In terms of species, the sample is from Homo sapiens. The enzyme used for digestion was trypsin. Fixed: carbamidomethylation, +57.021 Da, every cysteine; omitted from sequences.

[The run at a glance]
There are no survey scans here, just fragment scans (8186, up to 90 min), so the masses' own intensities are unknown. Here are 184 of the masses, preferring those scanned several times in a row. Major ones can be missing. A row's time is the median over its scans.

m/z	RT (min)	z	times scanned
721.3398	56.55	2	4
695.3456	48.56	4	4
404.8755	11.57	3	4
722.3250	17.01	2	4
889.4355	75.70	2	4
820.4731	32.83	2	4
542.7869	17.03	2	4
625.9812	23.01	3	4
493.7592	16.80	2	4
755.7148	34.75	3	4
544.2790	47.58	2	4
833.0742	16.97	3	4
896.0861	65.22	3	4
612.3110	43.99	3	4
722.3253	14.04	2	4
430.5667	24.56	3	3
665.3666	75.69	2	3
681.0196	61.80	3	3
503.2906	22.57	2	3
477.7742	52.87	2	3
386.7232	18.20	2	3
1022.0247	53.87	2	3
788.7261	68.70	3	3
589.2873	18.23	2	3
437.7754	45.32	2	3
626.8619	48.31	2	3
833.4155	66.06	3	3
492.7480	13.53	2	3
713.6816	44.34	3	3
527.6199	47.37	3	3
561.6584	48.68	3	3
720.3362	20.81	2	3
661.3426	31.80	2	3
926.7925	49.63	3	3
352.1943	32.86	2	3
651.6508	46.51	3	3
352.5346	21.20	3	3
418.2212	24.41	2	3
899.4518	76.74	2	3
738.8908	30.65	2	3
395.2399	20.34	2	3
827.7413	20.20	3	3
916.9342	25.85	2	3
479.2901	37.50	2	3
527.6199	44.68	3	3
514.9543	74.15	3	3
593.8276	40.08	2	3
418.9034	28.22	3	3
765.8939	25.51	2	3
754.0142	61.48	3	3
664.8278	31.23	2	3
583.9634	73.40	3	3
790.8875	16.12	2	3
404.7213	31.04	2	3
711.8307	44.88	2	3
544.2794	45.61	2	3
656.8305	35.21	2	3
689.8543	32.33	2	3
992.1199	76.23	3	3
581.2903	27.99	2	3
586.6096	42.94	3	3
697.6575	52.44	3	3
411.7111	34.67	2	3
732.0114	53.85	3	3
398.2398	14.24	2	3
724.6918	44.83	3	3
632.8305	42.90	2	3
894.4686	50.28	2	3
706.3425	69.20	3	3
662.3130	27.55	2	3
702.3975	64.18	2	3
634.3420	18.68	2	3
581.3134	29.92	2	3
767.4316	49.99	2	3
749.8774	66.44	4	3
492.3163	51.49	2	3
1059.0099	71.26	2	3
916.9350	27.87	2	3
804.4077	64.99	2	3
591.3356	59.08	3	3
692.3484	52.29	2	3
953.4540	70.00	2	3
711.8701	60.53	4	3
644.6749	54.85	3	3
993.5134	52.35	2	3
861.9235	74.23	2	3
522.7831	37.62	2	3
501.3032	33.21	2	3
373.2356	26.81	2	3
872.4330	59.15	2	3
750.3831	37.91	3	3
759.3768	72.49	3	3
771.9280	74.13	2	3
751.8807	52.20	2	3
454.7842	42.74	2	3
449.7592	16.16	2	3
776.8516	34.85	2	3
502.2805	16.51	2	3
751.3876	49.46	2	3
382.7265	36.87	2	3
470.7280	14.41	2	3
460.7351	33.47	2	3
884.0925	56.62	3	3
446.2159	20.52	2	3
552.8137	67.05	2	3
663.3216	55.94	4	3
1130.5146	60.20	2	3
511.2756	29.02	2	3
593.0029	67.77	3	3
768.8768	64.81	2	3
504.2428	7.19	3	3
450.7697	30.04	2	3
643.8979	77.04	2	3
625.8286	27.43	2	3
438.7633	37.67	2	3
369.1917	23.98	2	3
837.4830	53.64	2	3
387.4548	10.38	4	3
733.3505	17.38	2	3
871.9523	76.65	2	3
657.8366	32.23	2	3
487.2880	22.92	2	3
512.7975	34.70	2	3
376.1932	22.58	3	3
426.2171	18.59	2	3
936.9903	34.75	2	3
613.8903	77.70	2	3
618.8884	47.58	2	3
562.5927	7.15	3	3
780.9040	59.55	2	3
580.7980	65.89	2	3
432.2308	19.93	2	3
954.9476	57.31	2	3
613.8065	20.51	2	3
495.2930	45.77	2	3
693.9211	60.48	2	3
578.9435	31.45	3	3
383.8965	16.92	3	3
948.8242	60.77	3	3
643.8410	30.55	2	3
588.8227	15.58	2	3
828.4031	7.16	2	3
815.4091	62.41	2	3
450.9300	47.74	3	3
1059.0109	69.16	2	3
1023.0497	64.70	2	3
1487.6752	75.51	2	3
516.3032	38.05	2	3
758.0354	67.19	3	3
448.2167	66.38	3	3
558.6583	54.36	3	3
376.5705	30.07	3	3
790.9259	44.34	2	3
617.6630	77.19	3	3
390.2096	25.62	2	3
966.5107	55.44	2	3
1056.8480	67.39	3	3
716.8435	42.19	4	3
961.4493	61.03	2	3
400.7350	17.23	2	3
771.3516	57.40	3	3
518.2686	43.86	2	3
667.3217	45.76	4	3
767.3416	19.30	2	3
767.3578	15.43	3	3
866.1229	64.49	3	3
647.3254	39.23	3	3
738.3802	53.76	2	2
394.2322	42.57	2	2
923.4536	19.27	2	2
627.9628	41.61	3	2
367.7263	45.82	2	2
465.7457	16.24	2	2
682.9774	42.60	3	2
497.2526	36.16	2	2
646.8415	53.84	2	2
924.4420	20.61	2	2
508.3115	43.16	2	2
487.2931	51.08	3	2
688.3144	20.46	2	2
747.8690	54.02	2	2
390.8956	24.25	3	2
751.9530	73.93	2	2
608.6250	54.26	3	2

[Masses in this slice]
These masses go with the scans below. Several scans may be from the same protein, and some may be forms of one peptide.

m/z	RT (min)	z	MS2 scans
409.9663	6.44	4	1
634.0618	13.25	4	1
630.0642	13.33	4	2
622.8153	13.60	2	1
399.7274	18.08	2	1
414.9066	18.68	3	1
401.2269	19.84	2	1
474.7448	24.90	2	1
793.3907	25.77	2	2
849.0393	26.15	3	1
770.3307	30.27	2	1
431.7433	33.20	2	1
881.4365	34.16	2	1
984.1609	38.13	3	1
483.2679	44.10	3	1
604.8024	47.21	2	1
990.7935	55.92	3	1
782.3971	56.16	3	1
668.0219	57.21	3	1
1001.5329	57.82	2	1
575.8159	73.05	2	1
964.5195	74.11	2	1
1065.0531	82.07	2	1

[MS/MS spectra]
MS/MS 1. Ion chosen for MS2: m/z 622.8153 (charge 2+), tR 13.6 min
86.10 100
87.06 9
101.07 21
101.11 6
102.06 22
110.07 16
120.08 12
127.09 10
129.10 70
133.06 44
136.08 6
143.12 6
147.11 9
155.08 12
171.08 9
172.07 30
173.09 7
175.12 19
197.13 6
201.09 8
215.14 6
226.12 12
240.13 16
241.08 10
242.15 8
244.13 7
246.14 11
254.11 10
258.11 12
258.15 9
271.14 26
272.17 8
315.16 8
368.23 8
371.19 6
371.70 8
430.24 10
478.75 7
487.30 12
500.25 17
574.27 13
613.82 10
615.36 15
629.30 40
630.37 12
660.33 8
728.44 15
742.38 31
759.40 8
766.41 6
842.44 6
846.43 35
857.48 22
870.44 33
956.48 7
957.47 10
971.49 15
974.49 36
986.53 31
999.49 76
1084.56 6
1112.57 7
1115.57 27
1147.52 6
Peptide call: NGVQSESLGTPR (almost certain, 99%)
From: Cysteine-rich secretory protein LCCL domain-containing 2 (CRISPLD2, Q9H0B8)
Interpreted peaks: imm L/I at 86.10; y9 at 974.49; y8 at 846.43; y7-NH3 at 742.38; b2 at 172.07; b3 at 271.14; imm E at 102.06; imm Q at 101.07; y1 at 175.12; int SLG-H2O at 240.13; y9-NH3 at 957.47; b3-NH3 at 254.11; y4 at 430.24; a1 at 87.06; int SLG at 258.15; y7 at 759.40; y2 at 272.17; y9-H2O^2+ at 478.75; y11-H2O at 1112.57; y9-H2O at 956.48; y7-H2O^2+ at 371.19

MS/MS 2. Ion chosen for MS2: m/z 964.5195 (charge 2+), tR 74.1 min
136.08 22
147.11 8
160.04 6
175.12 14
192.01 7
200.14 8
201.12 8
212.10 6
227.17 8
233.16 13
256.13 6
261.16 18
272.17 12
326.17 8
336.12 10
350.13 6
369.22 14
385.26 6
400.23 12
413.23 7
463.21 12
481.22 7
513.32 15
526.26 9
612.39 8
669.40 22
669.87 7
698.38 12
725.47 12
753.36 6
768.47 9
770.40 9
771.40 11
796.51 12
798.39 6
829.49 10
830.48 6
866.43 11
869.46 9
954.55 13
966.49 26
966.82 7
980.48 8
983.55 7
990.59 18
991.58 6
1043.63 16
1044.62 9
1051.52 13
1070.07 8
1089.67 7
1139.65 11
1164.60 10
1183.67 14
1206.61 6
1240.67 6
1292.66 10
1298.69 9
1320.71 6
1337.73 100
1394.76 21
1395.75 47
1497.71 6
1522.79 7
Peptide call: LNYSLPTGQWVGVQLPR (almost certain, 99%)
From: Tenascin (TNC, P24821)
Interpreted peaks: y12 at 1337.73; y6 at 669.40; imm Y at 136.08; y4 at 513.32; y1 at 175.12; y8 at 954.55; y2 at 272.17; y10 at 1139.65; b7-H2O at 771.40; y7 at 768.47; y5 at 612.39; a2 at 200.14; y11 at 1240.67; y12-NH3 at 1320.71; y3 at 385.26; int PTG at 256.13

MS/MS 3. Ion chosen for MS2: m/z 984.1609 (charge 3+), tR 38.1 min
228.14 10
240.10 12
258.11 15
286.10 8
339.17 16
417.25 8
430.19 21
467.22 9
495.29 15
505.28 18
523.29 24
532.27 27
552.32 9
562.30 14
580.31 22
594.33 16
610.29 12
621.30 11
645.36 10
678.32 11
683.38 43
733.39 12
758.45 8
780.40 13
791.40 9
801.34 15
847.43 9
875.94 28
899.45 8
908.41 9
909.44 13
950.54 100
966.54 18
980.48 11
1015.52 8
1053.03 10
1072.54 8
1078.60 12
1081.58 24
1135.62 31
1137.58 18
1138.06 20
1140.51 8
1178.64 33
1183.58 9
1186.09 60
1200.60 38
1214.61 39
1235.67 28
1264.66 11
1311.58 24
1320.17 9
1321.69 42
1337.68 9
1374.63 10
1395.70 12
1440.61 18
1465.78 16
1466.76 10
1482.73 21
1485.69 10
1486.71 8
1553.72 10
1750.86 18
Peptide call: unknown

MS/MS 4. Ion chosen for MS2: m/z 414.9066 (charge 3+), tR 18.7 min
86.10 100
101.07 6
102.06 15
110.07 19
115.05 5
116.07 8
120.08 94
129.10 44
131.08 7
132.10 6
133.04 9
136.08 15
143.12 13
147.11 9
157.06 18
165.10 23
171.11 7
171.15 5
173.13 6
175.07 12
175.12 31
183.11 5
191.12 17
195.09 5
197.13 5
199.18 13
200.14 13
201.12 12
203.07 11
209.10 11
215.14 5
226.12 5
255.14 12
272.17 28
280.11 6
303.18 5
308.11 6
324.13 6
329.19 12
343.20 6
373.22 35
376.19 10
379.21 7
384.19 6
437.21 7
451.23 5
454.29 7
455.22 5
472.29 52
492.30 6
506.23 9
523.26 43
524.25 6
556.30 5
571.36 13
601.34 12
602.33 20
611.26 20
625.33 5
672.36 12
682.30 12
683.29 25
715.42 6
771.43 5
Peptide call: VKDISEVVTPR (almost certain, 99%)
From: Complement factor B (CFB, P00751)
Interpreted peaks: imm L/I at 86.10; y4 at 472.29; y3 at 373.22; y1 at 175.12; y2 at 272.17; imm E at 102.06; y5 at 571.36; b6 at 672.36; y2-NH3 at 255.14; b3 at 343.20; b7 at 771.43

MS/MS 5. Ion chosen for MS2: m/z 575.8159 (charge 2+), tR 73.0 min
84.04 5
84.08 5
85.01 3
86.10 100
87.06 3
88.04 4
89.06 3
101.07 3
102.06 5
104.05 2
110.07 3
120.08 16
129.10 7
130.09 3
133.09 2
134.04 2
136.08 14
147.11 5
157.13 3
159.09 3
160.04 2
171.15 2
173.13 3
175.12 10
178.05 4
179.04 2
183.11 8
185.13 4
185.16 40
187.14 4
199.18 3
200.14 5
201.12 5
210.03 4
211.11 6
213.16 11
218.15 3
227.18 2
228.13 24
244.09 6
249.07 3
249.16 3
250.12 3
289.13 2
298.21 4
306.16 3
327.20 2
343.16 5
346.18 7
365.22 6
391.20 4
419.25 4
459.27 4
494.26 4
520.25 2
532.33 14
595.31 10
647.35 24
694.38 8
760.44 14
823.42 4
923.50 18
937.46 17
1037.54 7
Peptide call: LNYLDILMR (almost certain, 99%)
From: Integrin alpha-6 (ITGA6, P23229)
Interpreted peaks: imm L/I at 86.10; y5 at 647.35; b2 at 228.13; y7 at 923.50; y4 at 532.33; y6 at 760.44; imm Y at 136.08; y1 at 175.12; y8 at 1037.54; b2-NH3 at 211.11; a2 at 200.14; b3 at 391.20; y3 at 419.25; imm D at 88.04; imm N at 87.06; int IL-CO at 199.18; y2 at 306.16; int IL at 227.18; imm M at 104.05; y2-NH3 at 289.13

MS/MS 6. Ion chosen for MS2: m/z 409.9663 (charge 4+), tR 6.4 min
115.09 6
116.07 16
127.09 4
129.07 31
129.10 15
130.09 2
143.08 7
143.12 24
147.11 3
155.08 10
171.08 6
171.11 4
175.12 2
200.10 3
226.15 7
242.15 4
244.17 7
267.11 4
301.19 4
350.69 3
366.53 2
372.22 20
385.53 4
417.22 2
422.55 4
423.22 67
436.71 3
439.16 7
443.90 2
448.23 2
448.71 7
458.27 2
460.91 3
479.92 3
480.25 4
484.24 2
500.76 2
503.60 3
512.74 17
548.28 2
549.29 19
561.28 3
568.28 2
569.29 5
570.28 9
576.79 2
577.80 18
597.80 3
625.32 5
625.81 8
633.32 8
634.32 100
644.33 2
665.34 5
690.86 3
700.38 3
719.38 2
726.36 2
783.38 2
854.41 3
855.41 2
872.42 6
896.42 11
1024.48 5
Peptide call: QQLQMEVKMLSSSK (about even, 60%); alternatively something unlisted (about even, 40%)
From: Ski-like protein (SKIL, P12757), if the peptide is right
Interpreted peaks: y11^2+ at 634.32; y11^3+ at 423.22; y1-H2O at 129.10; y11-NH3^2+ at 625.81; y11-H2O^2+ at 625.32; b4-H2O at 480.25; y1 at 147.11; y12^3+ at 460.91; y13^3+ at 503.60; y1-NH3 at 130.09

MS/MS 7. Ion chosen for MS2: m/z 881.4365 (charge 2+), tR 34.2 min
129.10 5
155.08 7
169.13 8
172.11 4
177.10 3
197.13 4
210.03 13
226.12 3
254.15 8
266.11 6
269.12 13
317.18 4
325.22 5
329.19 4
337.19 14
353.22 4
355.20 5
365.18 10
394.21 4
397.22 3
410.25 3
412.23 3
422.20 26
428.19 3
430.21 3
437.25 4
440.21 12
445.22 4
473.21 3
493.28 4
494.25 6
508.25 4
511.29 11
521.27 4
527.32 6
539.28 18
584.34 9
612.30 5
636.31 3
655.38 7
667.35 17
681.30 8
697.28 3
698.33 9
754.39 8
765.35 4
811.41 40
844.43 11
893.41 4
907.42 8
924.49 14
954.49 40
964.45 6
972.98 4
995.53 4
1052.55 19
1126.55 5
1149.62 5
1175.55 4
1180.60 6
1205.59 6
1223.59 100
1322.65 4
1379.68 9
Peptide call: EGPVGVPGDP(+15.99)GEAGPIGP(+15.99)K (more likely than not, 65%); alternatively EGPVGVPGDP(+15.99)GEAGP(+15.99)IGPK (less likely, 5%); alternatively something unlisted (less likely, 30%)
Localization is not certain.
From: Collagen alpha-1(VI) chain (COL6A1, P12109), if the peptide is right
Interpreted peaks under the best match: y13 at 1223.59; y10 at 954.49; b5-H2O at 422.20; b6 at 539.28; b5 at 440.21; a6 at 511.29; b4-H2O at 365.18; y6 at 584.34; y15 at 1379.68; int PV-CO at 169.13; int GPV at 254.15; int GP at 155.08; y7 at 655.38; y13-H2O at 1205.59; y5 at 527.32; b3-H2O at 266.11; y1-H2O at 129.10; y13^2+ at 612.30; y12 at 1126.55; int PVGV at 353.22; int PV at 197.13; b6-H2O at 521.27; y14 at 1322.65; y3 at 317.18; int AGP at 226.12

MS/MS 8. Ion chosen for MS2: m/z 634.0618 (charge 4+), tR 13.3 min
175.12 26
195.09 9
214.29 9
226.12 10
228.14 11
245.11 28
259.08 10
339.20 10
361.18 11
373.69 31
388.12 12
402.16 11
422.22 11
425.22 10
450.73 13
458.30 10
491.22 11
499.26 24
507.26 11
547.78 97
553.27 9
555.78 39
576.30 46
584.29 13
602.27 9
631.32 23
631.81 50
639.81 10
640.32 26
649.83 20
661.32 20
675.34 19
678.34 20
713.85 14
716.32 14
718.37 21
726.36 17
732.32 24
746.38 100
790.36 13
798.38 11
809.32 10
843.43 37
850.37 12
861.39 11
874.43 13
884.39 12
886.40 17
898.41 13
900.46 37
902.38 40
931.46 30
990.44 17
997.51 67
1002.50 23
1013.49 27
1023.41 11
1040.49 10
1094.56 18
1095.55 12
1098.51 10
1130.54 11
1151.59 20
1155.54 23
Peptide call: GETGAPGLKGENGLPGENGAPGPM(+15.99)GPR (about even, 60%); alternatively something unlisted (about even, 40%)
From: Collagen alpha-1(III) chain (COL3A1, P02461), if the peptide is right
Interpreted peaks: b11 at 997.51; y1 at 175.12; b11^2+ at 499.26; y12 at 1155.54; y21-NH3^2+ at 1002.50; b16^2+ at 718.37; y8 at 798.38; y11 at 1098.51

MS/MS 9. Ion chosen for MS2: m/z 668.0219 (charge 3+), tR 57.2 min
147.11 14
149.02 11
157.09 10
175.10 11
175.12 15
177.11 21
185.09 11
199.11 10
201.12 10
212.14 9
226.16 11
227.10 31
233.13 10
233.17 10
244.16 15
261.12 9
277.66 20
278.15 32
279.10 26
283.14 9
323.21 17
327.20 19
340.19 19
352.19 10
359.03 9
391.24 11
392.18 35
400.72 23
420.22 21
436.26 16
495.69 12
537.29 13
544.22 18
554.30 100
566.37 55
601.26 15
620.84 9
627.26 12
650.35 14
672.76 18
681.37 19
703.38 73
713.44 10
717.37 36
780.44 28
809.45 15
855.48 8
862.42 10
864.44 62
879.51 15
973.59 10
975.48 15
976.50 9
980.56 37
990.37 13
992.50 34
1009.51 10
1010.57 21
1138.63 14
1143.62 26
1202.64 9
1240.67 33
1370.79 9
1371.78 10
Peptide call: SPVPPGPAPPLQFYPQGPR (highly likely, 90%)
From: Amine oxidase [copper-containing] 3 (AOC3, Q16853)
Interpreted peaks: y5 at 554.30; b8 at 703.38; y7 at 864.44; y6 at 717.37; y8 at 992.50; b11 at 1010.57; int PPGPA at 420.22; y5^2+ at 277.66; int PPLQ at 436.26; y1 at 175.12; b12 at 1138.63; y11^2+ at 650.35; b2 at 185.09; y10 at 1202.64

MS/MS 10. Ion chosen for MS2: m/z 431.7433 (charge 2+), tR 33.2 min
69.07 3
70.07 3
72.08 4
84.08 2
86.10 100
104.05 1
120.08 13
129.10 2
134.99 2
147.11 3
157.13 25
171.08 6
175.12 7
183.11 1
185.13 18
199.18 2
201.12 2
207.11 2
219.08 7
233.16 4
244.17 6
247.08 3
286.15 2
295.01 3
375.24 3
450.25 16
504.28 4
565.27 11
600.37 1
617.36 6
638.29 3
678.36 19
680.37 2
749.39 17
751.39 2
Peptide call: IALDFQR (almost certain, 99%)
From: Galectin-3 (LGALS3, P17931)
Interpreted peaks: imm L/I at 86.10; a2 at 157.13; y5 at 678.36; b2 at 185.13; y6 at 749.39; y3 at 450.25; imm F at 120.08; y4 at 565.27; y1 at 175.12; y2-NH3 at 286.15

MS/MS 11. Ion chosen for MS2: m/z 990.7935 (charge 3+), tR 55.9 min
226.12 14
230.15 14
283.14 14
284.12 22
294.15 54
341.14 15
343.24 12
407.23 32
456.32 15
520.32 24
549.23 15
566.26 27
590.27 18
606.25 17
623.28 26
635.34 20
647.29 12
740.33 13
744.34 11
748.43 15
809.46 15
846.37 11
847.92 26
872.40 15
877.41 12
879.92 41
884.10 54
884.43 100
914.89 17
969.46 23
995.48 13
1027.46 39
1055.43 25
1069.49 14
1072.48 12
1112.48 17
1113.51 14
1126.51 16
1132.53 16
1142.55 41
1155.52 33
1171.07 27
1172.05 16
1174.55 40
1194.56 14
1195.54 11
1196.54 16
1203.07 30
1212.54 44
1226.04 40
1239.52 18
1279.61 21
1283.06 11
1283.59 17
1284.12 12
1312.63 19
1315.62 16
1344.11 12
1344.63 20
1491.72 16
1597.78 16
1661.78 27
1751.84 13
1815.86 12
Peptide call: GPEGPQGPP(+15.99)GHQGPP(+15.99)GPDECEILDIIM(+15.99)K (more likely than not, 70%); alternatively something unlisted (less likely, 30%)
From: Collagen alpha-1(VI) chain (COL6A1, P12109), if the peptide is right
Interpreted peaks: y2 at 294.15; b13 at 1212.54; y15^2+ at 879.92; y21-CH4SO^2+ at 1142.55; y21^2+ at 1174.55; b24^2+ at 1226.04; b11 at 1027.46; b12 at 1155.52; y3 at 407.23; y22^2+ at 1203.07; y14 at 1661.78; b6 at 566.26; y15-CH4SO^2+ at 847.92; b7 at 623.28; b21^2+ at 1055.43; y4 at 520.32; precursor-CH4SO^3+ at 969.46; b3 at 284.12; y10 at 1279.61; y5 at 635.34; int PP(+15.99)GHQG at 590.27; b7-NH3 at 606.25; y12 at 1491.72; y14-CH4SO at 1597.78; y24^2+ at 1315.62; y6 at 748.43; b6-NH3 at 549.23; y4-CH4SO at 456.32; b10-H2O at 872.40; b4 at 341.14; y2-CH4SO at 230.15; int GPQ at 283.14; int PQ at 226.12; y19^2+ at 1069.49; y22-NH3^2+ at 1194.56; b16^2+ at 740.33; y16-CH4SO at 1751.84; y16 at 1815.86; y25^2+ at 1344.11; b18^2+ at 846.37

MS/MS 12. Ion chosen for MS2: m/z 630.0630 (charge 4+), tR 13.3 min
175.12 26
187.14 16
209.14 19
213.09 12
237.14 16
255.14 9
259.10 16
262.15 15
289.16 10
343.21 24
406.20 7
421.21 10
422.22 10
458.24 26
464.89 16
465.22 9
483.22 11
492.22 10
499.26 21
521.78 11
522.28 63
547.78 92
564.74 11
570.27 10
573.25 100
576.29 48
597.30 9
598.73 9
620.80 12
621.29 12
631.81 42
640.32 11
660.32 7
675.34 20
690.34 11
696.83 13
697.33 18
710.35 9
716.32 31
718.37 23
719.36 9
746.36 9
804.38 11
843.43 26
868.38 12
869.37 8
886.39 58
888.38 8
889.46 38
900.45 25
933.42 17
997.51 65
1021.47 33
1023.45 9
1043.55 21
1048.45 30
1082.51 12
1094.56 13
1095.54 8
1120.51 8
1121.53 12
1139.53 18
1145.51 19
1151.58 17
Peptide call: GETGAPGLKGENGLPGENGAPGPMGPR (about even, 60%); alternatively something unlisted (about even, 40%)
From: Collagen alpha-1(III) chain (COL3A1, P02461), if the peptide is right
Interpreted peaks: b11 at 997.51; y1 at 175.12; b16^2+ at 718.37; b11^2+ at 499.26; y14^2+ at 675.34; y12 at 1139.53; y11 at 1082.51; y12-H2O at 1121.53; y12^2+ at 570.27; y2-NH3 at 255.14

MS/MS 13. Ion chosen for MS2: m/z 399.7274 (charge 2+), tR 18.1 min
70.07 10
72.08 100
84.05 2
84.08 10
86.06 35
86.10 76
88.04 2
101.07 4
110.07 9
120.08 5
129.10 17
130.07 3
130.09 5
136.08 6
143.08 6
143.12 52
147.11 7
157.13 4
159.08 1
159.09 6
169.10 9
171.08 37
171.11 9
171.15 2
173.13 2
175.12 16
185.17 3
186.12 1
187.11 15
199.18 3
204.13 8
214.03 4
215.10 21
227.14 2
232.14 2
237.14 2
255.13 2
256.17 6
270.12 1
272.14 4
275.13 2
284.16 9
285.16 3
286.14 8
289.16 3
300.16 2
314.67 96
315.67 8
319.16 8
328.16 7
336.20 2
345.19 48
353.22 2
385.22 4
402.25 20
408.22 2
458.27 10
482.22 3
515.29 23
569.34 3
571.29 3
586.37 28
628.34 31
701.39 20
Peptide call: GLP(+15.99)GIP(+15.99)GR (less likely, 35%); alternatively GIP(+15.99)GLP(+15.99)GR (less likely, 35%); alternatively GLP(+15.99)GLP(+15.99)GR (less likely, 20%)
The sequence fits with Ile and with Leu.
From: Collagen alpha-1(VII) chain (COL7A1, Q02388) (or a close relative)
Interpreted peaks under the best match: y6^2+ at 314.67; imm L/I at 86.10; a2 at 143.12; y3 at 345.19; int P(+15.99)G at 171.08; y6 at 628.34; y5 at 515.29; y1 at 175.12; imm P at 70.07; y4 at 458.27; b3 at 284.16; b2 at 171.11; y3-NH3 at 328.16; int P(+15.99)G-CO at 143.08; a3 at 256.17; y2 at 232.14; int LP(+15.99) at 227.14

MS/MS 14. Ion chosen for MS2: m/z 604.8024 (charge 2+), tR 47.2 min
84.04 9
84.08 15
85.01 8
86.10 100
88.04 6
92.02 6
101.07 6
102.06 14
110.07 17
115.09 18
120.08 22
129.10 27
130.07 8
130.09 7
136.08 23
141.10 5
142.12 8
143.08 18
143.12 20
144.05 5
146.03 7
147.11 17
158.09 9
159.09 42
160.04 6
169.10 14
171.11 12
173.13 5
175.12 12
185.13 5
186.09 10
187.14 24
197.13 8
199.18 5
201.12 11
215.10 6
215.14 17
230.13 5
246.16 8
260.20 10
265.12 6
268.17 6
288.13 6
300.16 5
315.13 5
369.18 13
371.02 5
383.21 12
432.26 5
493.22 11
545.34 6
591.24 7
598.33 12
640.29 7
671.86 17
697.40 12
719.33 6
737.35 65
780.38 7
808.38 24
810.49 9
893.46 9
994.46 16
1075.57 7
Peptide call: ITWAPFGSSDK (almost certain, 99%)
From: Collagen alpha-1(XII) chain (COL12A1, Q99715)
Interpreted peaks: imm L/I at 86.10; y7 at 737.35; imm W at 159.09; y1-H2O at 129.10; y8 at 808.38; a2 at 187.14; imm F at 120.08; b2 at 215.14; y1 at 147.11; y9 at 994.46; imm K-NH3 at 84.08; int AP at 169.10; y7^2+ at 369.18; b3-H2O at 383.21; y5 at 493.22; b2-H2O at 197.13; int PFGSSD at 591.24; y6 at 640.29; y1-NH3 at 130.09; int TW at 288.13; imm D at 88.04; y7-H2O at 719.33; int AP-CO at 141.10

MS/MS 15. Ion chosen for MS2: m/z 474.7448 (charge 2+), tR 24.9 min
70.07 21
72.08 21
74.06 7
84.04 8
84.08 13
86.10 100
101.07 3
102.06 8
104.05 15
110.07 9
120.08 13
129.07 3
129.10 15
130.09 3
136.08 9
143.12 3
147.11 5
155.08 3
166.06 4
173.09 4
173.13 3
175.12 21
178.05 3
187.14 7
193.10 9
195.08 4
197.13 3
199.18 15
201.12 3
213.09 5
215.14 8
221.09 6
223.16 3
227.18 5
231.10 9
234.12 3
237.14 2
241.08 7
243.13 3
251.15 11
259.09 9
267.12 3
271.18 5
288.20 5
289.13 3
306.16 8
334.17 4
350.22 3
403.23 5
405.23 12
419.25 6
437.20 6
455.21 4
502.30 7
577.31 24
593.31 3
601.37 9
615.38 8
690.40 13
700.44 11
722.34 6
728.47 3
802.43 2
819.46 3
Peptide call: EELTAVMR (almost certain, 98%)
From: Amine oxidase [copper-containing] 3 (AOC3, Q16853) (or a close relative)
Interpreted peaks: imm L/I at 86.10; y5 at 577.31; y1 at 175.12; imm V at 72.08; imm M at 104.05; y6 at 690.40; y3 at 405.23; a2 at 231.10; b2 at 259.09; imm E-H2O at 84.04; int LT at 215.14; a1 at 102.06; y2 at 306.16; int LT-CO at 187.14; b2-H2O at 241.08; imm T at 74.06; int TA at 173.09; b4-H2O at 455.21; int TA-H2O at 155.08; int LT-H2O at 197.13; int EL at 243.13; y2-NH3 at 289.13

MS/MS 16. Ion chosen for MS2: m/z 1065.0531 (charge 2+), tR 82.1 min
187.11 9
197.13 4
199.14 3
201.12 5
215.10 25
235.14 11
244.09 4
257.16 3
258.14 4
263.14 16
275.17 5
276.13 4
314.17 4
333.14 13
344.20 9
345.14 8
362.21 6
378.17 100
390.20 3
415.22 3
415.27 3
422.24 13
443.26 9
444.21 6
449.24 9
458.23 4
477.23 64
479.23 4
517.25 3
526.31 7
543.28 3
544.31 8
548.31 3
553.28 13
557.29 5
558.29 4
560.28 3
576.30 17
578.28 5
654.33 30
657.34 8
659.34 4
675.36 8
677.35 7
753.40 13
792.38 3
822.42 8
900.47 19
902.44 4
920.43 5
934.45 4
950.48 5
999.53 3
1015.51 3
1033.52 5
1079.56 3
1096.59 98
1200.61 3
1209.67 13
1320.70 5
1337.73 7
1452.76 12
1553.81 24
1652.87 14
Peptide call: DVYVVTDQIPVFVTMFQK (almost certain, 99%)
From: Transmembrane glycoprotein NMB (GPNMB, Q14956)
Interpreted peaks: b3 at 378.17; y9 at 1096.59; b4 at 477.23; y5 at 654.33; b2 at 215.10; y13 at 1553.81; y7 at 900.47; b5 at 576.30; int VY at 263.14; y14 at 1652.87; y10 at 1209.67; y4 at 553.28; y6 at 753.40; y3 at 422.24; y12 at 1452.76; int VY-CO at 235.14; a2 at 187.11; int PVF at 344.20; int PVFV at 443.26; a4 at 449.24; int TDQ at 345.14; int PVFVT at 544.31; int PVFVTM at 675.36; y11 at 1337.73; b6 at 677.35; int VYV at 362.21; int VTDQ at 444.21; b9 at 1033.52; y11-NH3 at 1320.70; int VT at 201.12; y2 at 275.17; b8 at 920.43; int TDQI at 458.23; b6-H2O at 659.34; int PV at 197.13; int FQ at 276.13; int FVTM at 479.23; y2-NH3 at 258.14; int DQ at 244.09; a5 at 548.31; y9-NH3 at 1079.56; y8 at 999.53; y2-H2O at 257.16; b9-H2O at 1015.51; b7 at 792.38; int VVTD at 415.22; int VV at 199.14

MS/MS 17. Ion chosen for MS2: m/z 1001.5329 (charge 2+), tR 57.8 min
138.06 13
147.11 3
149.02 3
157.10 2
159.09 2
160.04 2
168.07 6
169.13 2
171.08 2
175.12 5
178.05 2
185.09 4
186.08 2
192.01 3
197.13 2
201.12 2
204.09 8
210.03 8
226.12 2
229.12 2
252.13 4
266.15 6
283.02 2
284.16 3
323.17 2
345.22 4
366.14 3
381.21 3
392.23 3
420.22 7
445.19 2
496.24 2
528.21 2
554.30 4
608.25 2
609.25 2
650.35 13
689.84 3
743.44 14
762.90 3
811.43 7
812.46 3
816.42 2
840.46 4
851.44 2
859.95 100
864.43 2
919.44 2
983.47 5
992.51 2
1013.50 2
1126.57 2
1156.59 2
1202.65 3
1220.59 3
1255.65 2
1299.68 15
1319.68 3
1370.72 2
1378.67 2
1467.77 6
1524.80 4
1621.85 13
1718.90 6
The same neutral mass as scan 9, in a different charge state. Recurring here: scan 9's b2, y1, y5 and y11^2+.
Peptide call: SPVPPGPAPPLQFYPQGPR (almost certain, 99%)
From: Amine oxidase [copper-containing] 3 (AOC3, Q16853)
Interpreted peaks: y16^2+ at 859.95; y11 at 1299.68; y11^2+ at 650.35; y15 at 1621.85; y15^2+ at 811.43; int PPGPA at 420.22; y13 at 1467.77; b3-H2O at 266.15; y16 at 1718.90; y1 at 175.12; y14 at 1524.80; b2 at 185.09; y5 at 554.30; int PPG at 252.13; b3 at 284.16; b4 at 381.21; y14^2+ at 762.90; int PGPA at 323.17; a2 at 157.10; int PQ at 226.12; int PV at 197.13; y16-NH3^2+ at 851.44; int PV-CO at 169.13; y12 at 1370.72

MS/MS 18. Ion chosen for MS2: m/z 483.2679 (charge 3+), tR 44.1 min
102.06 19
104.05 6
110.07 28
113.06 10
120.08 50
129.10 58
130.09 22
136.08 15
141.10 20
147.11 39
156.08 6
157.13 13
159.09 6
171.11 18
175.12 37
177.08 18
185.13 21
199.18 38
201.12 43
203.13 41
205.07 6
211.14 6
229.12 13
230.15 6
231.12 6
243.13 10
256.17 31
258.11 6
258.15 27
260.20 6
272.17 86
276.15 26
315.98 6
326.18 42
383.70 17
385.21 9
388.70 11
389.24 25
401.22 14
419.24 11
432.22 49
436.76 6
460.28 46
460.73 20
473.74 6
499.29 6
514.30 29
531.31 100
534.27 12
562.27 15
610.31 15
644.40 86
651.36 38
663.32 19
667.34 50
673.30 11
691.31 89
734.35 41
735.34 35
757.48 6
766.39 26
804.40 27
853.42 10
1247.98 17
Peptide call: KRIM(+15.99)VLDCQLR (more likely than not, 75%); alternatively something unlisted (less likely, 25%)
From: Syntaxin-binding protein 4 (STXBP4, Q6ZWJ1), if the peptide is right
Interpreted peaks: y5 at 691.31; b5 at 644.40; y10-H2O^2+ at 651.36; y1 at 175.12; y6 at 804.40; y5-H2O at 673.30; imm M at 104.05; b6 at 757.48; b7^2+ at 436.76

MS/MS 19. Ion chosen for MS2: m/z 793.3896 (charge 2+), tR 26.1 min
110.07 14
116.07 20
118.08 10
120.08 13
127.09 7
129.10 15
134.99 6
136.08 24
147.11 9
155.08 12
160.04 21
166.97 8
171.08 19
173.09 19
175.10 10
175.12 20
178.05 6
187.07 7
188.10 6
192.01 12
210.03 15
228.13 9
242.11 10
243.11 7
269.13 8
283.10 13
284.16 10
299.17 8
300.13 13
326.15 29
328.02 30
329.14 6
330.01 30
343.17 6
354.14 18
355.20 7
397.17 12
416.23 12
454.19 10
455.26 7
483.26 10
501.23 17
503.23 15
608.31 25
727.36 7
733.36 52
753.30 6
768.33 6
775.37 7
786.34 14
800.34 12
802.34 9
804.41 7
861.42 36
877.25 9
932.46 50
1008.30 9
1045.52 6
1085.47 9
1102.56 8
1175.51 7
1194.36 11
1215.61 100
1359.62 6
Peptide call: not identified

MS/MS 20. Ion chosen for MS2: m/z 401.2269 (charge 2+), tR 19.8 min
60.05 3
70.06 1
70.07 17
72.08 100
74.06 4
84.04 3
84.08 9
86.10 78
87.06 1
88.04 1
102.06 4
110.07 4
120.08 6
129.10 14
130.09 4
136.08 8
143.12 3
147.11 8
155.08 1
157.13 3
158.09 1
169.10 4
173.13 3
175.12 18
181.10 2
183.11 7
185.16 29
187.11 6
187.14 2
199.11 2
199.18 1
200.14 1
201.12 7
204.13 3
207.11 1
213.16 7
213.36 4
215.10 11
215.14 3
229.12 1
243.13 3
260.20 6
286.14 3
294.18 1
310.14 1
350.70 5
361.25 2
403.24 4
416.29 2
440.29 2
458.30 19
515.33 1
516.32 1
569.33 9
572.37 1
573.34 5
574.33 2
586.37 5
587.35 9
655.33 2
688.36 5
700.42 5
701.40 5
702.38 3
Peptide call: LDGIDLR (more likely than not, 80%); alternatively something unlisted (less likely, 20%)
From: Lactase/phlorizin hydrolase (LCT, P09848), if the peptide is right
Interpreted peaks: imm L/I at 86.10; y1 at 175.12; a2 at 201.12; y5 at 573.34; y6 at 688.36; y3 at 403.24; b3 at 286.14; y1-NH3 at 158.09; b2 at 229.12; imm D at 88.04; y4 at 516.32

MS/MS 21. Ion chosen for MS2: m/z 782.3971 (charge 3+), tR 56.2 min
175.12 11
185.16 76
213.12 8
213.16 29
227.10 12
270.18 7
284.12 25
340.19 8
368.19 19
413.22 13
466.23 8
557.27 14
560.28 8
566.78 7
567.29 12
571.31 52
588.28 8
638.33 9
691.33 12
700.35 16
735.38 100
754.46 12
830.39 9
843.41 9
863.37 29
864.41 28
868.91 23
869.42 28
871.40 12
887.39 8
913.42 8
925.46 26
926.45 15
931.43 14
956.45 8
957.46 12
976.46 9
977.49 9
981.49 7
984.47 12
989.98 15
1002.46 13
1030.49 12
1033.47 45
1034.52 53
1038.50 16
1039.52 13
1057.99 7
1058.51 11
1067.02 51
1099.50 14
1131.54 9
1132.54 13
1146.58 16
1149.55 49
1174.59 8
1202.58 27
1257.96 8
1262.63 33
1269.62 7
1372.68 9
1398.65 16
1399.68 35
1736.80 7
Peptide call: VLGPELSSYHLDGLEPATQYR (almost certain, 99%)
From: Collagen alpha-1(VII) chain (COL7A1, Q02388)
Interpreted peaks: y6 at 735.38; a2 at 185.16; y9 at 1034.52; y19^2+ at 1067.02; y10 at 1149.55; y12 at 1399.68; y11 at 1262.63; b2 at 213.16; y7 at 864.41; y15^2+ iso1 at 869.42; y16^2+ at 925.46; int GPE at 284.12; y15^2+ at 868.91; y6^2+ at 368.19; y18^2+ at 1038.50; y12^2+ at 700.35; y17^2+ at 989.98; y10-NH3 at 1132.54; y4 at 567.29; int PE at 227.10; y1 at 175.12; y19-NH3^2+ at 1058.51; y5 at 638.33; y10-H2O at 1131.54; y8 at 977.49; y15 at 1736.80; b3 at 270.18
Likely interfering peptide: ALCDRDVTVTAIGIGDMFHEK, 3+, precursor 783.38. Ions: y3 at 413.22; y4 at 560.28; y7 at 863.37; b8 at 931.43; y8 at 976.46; y9 at 1033.47; b11 at 1202.58

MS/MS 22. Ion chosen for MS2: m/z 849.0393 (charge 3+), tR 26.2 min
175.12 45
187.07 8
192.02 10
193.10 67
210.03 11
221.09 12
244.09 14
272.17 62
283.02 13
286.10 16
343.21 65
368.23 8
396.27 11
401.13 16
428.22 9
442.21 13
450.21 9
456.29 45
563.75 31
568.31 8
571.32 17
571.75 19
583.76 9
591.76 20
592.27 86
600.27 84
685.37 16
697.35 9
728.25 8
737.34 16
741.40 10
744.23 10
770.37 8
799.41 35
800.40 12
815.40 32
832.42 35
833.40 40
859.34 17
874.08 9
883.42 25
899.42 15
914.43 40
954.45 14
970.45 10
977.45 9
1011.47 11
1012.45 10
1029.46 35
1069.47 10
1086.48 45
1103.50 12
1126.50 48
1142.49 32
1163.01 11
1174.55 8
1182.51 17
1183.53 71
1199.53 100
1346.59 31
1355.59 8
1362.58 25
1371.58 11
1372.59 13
Peptide call: GYPGLKGDEGEAGDP(+15.99)GDDNNDIAPR (more likely than not, 75%); alternatively something unlisted (less likely, 25%)
From: Collagen alpha-1(VI) chain (COL6A1, P12109), if the peptide is right
Interpreted peaks: y11 at 1199.53; y11^2+ at 600.27; a2 at 193.10; y3 at 343.21; y2 at 272.17; y1 at 175.12; y10 at 1086.48; y4 at 456.29; y8 at 914.43; y9 at 1029.46; y7 at 799.41; b14 at 1346.59; y11-NH3^2+ at 591.76; y5 at 571.32; y11-NH3 at 1182.51; int DP(+15.99)GD at 401.13; int GDP(+15.99) at 286.10; y6 at 685.37; int AGD at 244.09; y13 iso1 at 1372.59; b2 at 221.09; b11 at 1103.50; y23^2+ at 1163.01; y13 at 1371.58; b9-H2O^2+ at 450.21; b12 at 1174.55; int EG at 187.07

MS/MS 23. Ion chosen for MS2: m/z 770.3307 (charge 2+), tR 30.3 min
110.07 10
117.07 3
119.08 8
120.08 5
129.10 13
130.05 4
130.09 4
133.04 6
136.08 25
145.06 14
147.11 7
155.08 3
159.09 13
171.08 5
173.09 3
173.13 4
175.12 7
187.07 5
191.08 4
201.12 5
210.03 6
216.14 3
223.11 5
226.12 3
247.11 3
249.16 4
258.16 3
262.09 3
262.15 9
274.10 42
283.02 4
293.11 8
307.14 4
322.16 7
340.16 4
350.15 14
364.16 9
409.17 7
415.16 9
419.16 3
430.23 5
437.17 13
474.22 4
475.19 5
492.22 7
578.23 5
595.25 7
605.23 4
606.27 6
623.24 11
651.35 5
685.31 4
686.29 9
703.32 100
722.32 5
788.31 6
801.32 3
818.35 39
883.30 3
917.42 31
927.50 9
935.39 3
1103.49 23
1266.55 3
Peptide call: SGEYWVDPNQGCK (almost certain, 99%)
From: Collagen alpha-1(III) chain (COL3A1, P02461)
Interpreted peaks: y6 at 703.32; b3 at 274.10; y7 at 818.35; y8 at 917.42; imm Y at 136.08; y9 at 1103.49; b2 at 145.06; int YW at 350.15; y1-H2O at 129.10; imm W at 159.09; b4 at 437.17; b5 at 623.24; y6-NH3 at 686.29; y3 at 364.16; int EY at 293.11; int YW-CO at 322.16; a5 at 595.25; a4 at 409.17; y4 at 492.22; y1 at 147.11; y5 at 606.27; imm C(cam) at 133.04; b6 at 722.32; int GE at 187.07; y4-NH3 at 475.19; int PNQ at 340.16; b5-H2O at 605.23; y4-H2O at 474.22; y2 at 307.14; y1-NH3 at 130.09; y7-NH3 at 801.32; y10 at 1266.55; b4-H2O at 419.16; a2 at 117.07

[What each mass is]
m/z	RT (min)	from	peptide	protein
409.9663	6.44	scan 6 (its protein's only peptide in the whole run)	QQLQMEVKMLSSSK (uncertain)	SKIL, if the peptide is right (rests on one peptide)
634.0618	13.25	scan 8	GETGAPGLKGENGLPGENGAPGPM(+15.99)GPR (uncertain)	COL3A1, if the peptide is right
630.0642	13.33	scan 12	GETGAPGLKGENGLPGENGAPGPMGPR (uncertain)	COL3A1, if the peptide is right
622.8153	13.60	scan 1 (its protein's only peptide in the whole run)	NGVQSESLGTPR	CRISPLD2 (rests on one peptide)
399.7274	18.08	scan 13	GLP(+15.99)GIP(+15.99)GR (I or L uncertain)	COL7A1 (or a close relative)
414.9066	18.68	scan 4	VKDISEVVTPR	CFB
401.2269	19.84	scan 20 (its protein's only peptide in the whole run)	LDGIDLR (uncertain)	LCT, if the peptide is right (rests on one peptide)
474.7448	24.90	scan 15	EELTAVMR	AOC3 (or a close relative)
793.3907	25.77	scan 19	unknown	-
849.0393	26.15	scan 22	GYPGLKGDEGEAGDP(+15.99)GDDNNDIAPR (uncertain)	COL6A1, if the peptide is right
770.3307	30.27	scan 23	SGEYWVDPNQGCK	COL3A1
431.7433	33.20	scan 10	IALDFQR	LGALS3
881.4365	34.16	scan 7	EGPVGVPGDP(+15.99)GEAGPIGP(+15.99)K (uncertain)	COL6A1, if the peptide is right
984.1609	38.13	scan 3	unknown	-
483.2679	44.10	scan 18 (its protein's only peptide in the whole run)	KRIM(+15.99)VLDCQLR (uncertain)	STXBP4, if the peptide is right (rests on one peptide)
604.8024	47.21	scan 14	ITWAPFGSSDK	COL12A1
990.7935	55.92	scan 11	GPEGPQGPP(+15.99)GHQGPP(+15.99)GPDECEILDIIM(+15.99)K (uncertain)	COL6A1, if the peptide is right
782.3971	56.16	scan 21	VLGPELSSYHLDGLEPATQYR	COL7A1
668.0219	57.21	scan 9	SPVPPGPAPPLQFYPQGPR	AOC3
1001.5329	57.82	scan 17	SPVPPGPAPPLQFYPQGPR	AOC3
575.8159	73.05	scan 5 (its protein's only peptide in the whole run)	LNYLDILMR	ITGA6 (rests on one peptide)
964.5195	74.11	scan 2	LNYSLPTGQWVGVQLPR	TNC
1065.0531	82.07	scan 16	DVYVVTDQIPVFVTMFQK	GPNMB

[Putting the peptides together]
- Scans 9, 15 and 17: 2 peptides of Amine oxidase [copper-containing] 3 (AOC3, Q16853). These scans cover residues 66-73 and 304-322 of its 763 residues. 1 of the peptides could also come from a close relative.
- Scans 13 and 21: 2 peptides of Collagen alpha-1(VII) chain (COL7A1, Q02388). These scans cover residues 911-931 and 2040-2047 of its 2944 residues. 1 of the peptides could also come from a close relative.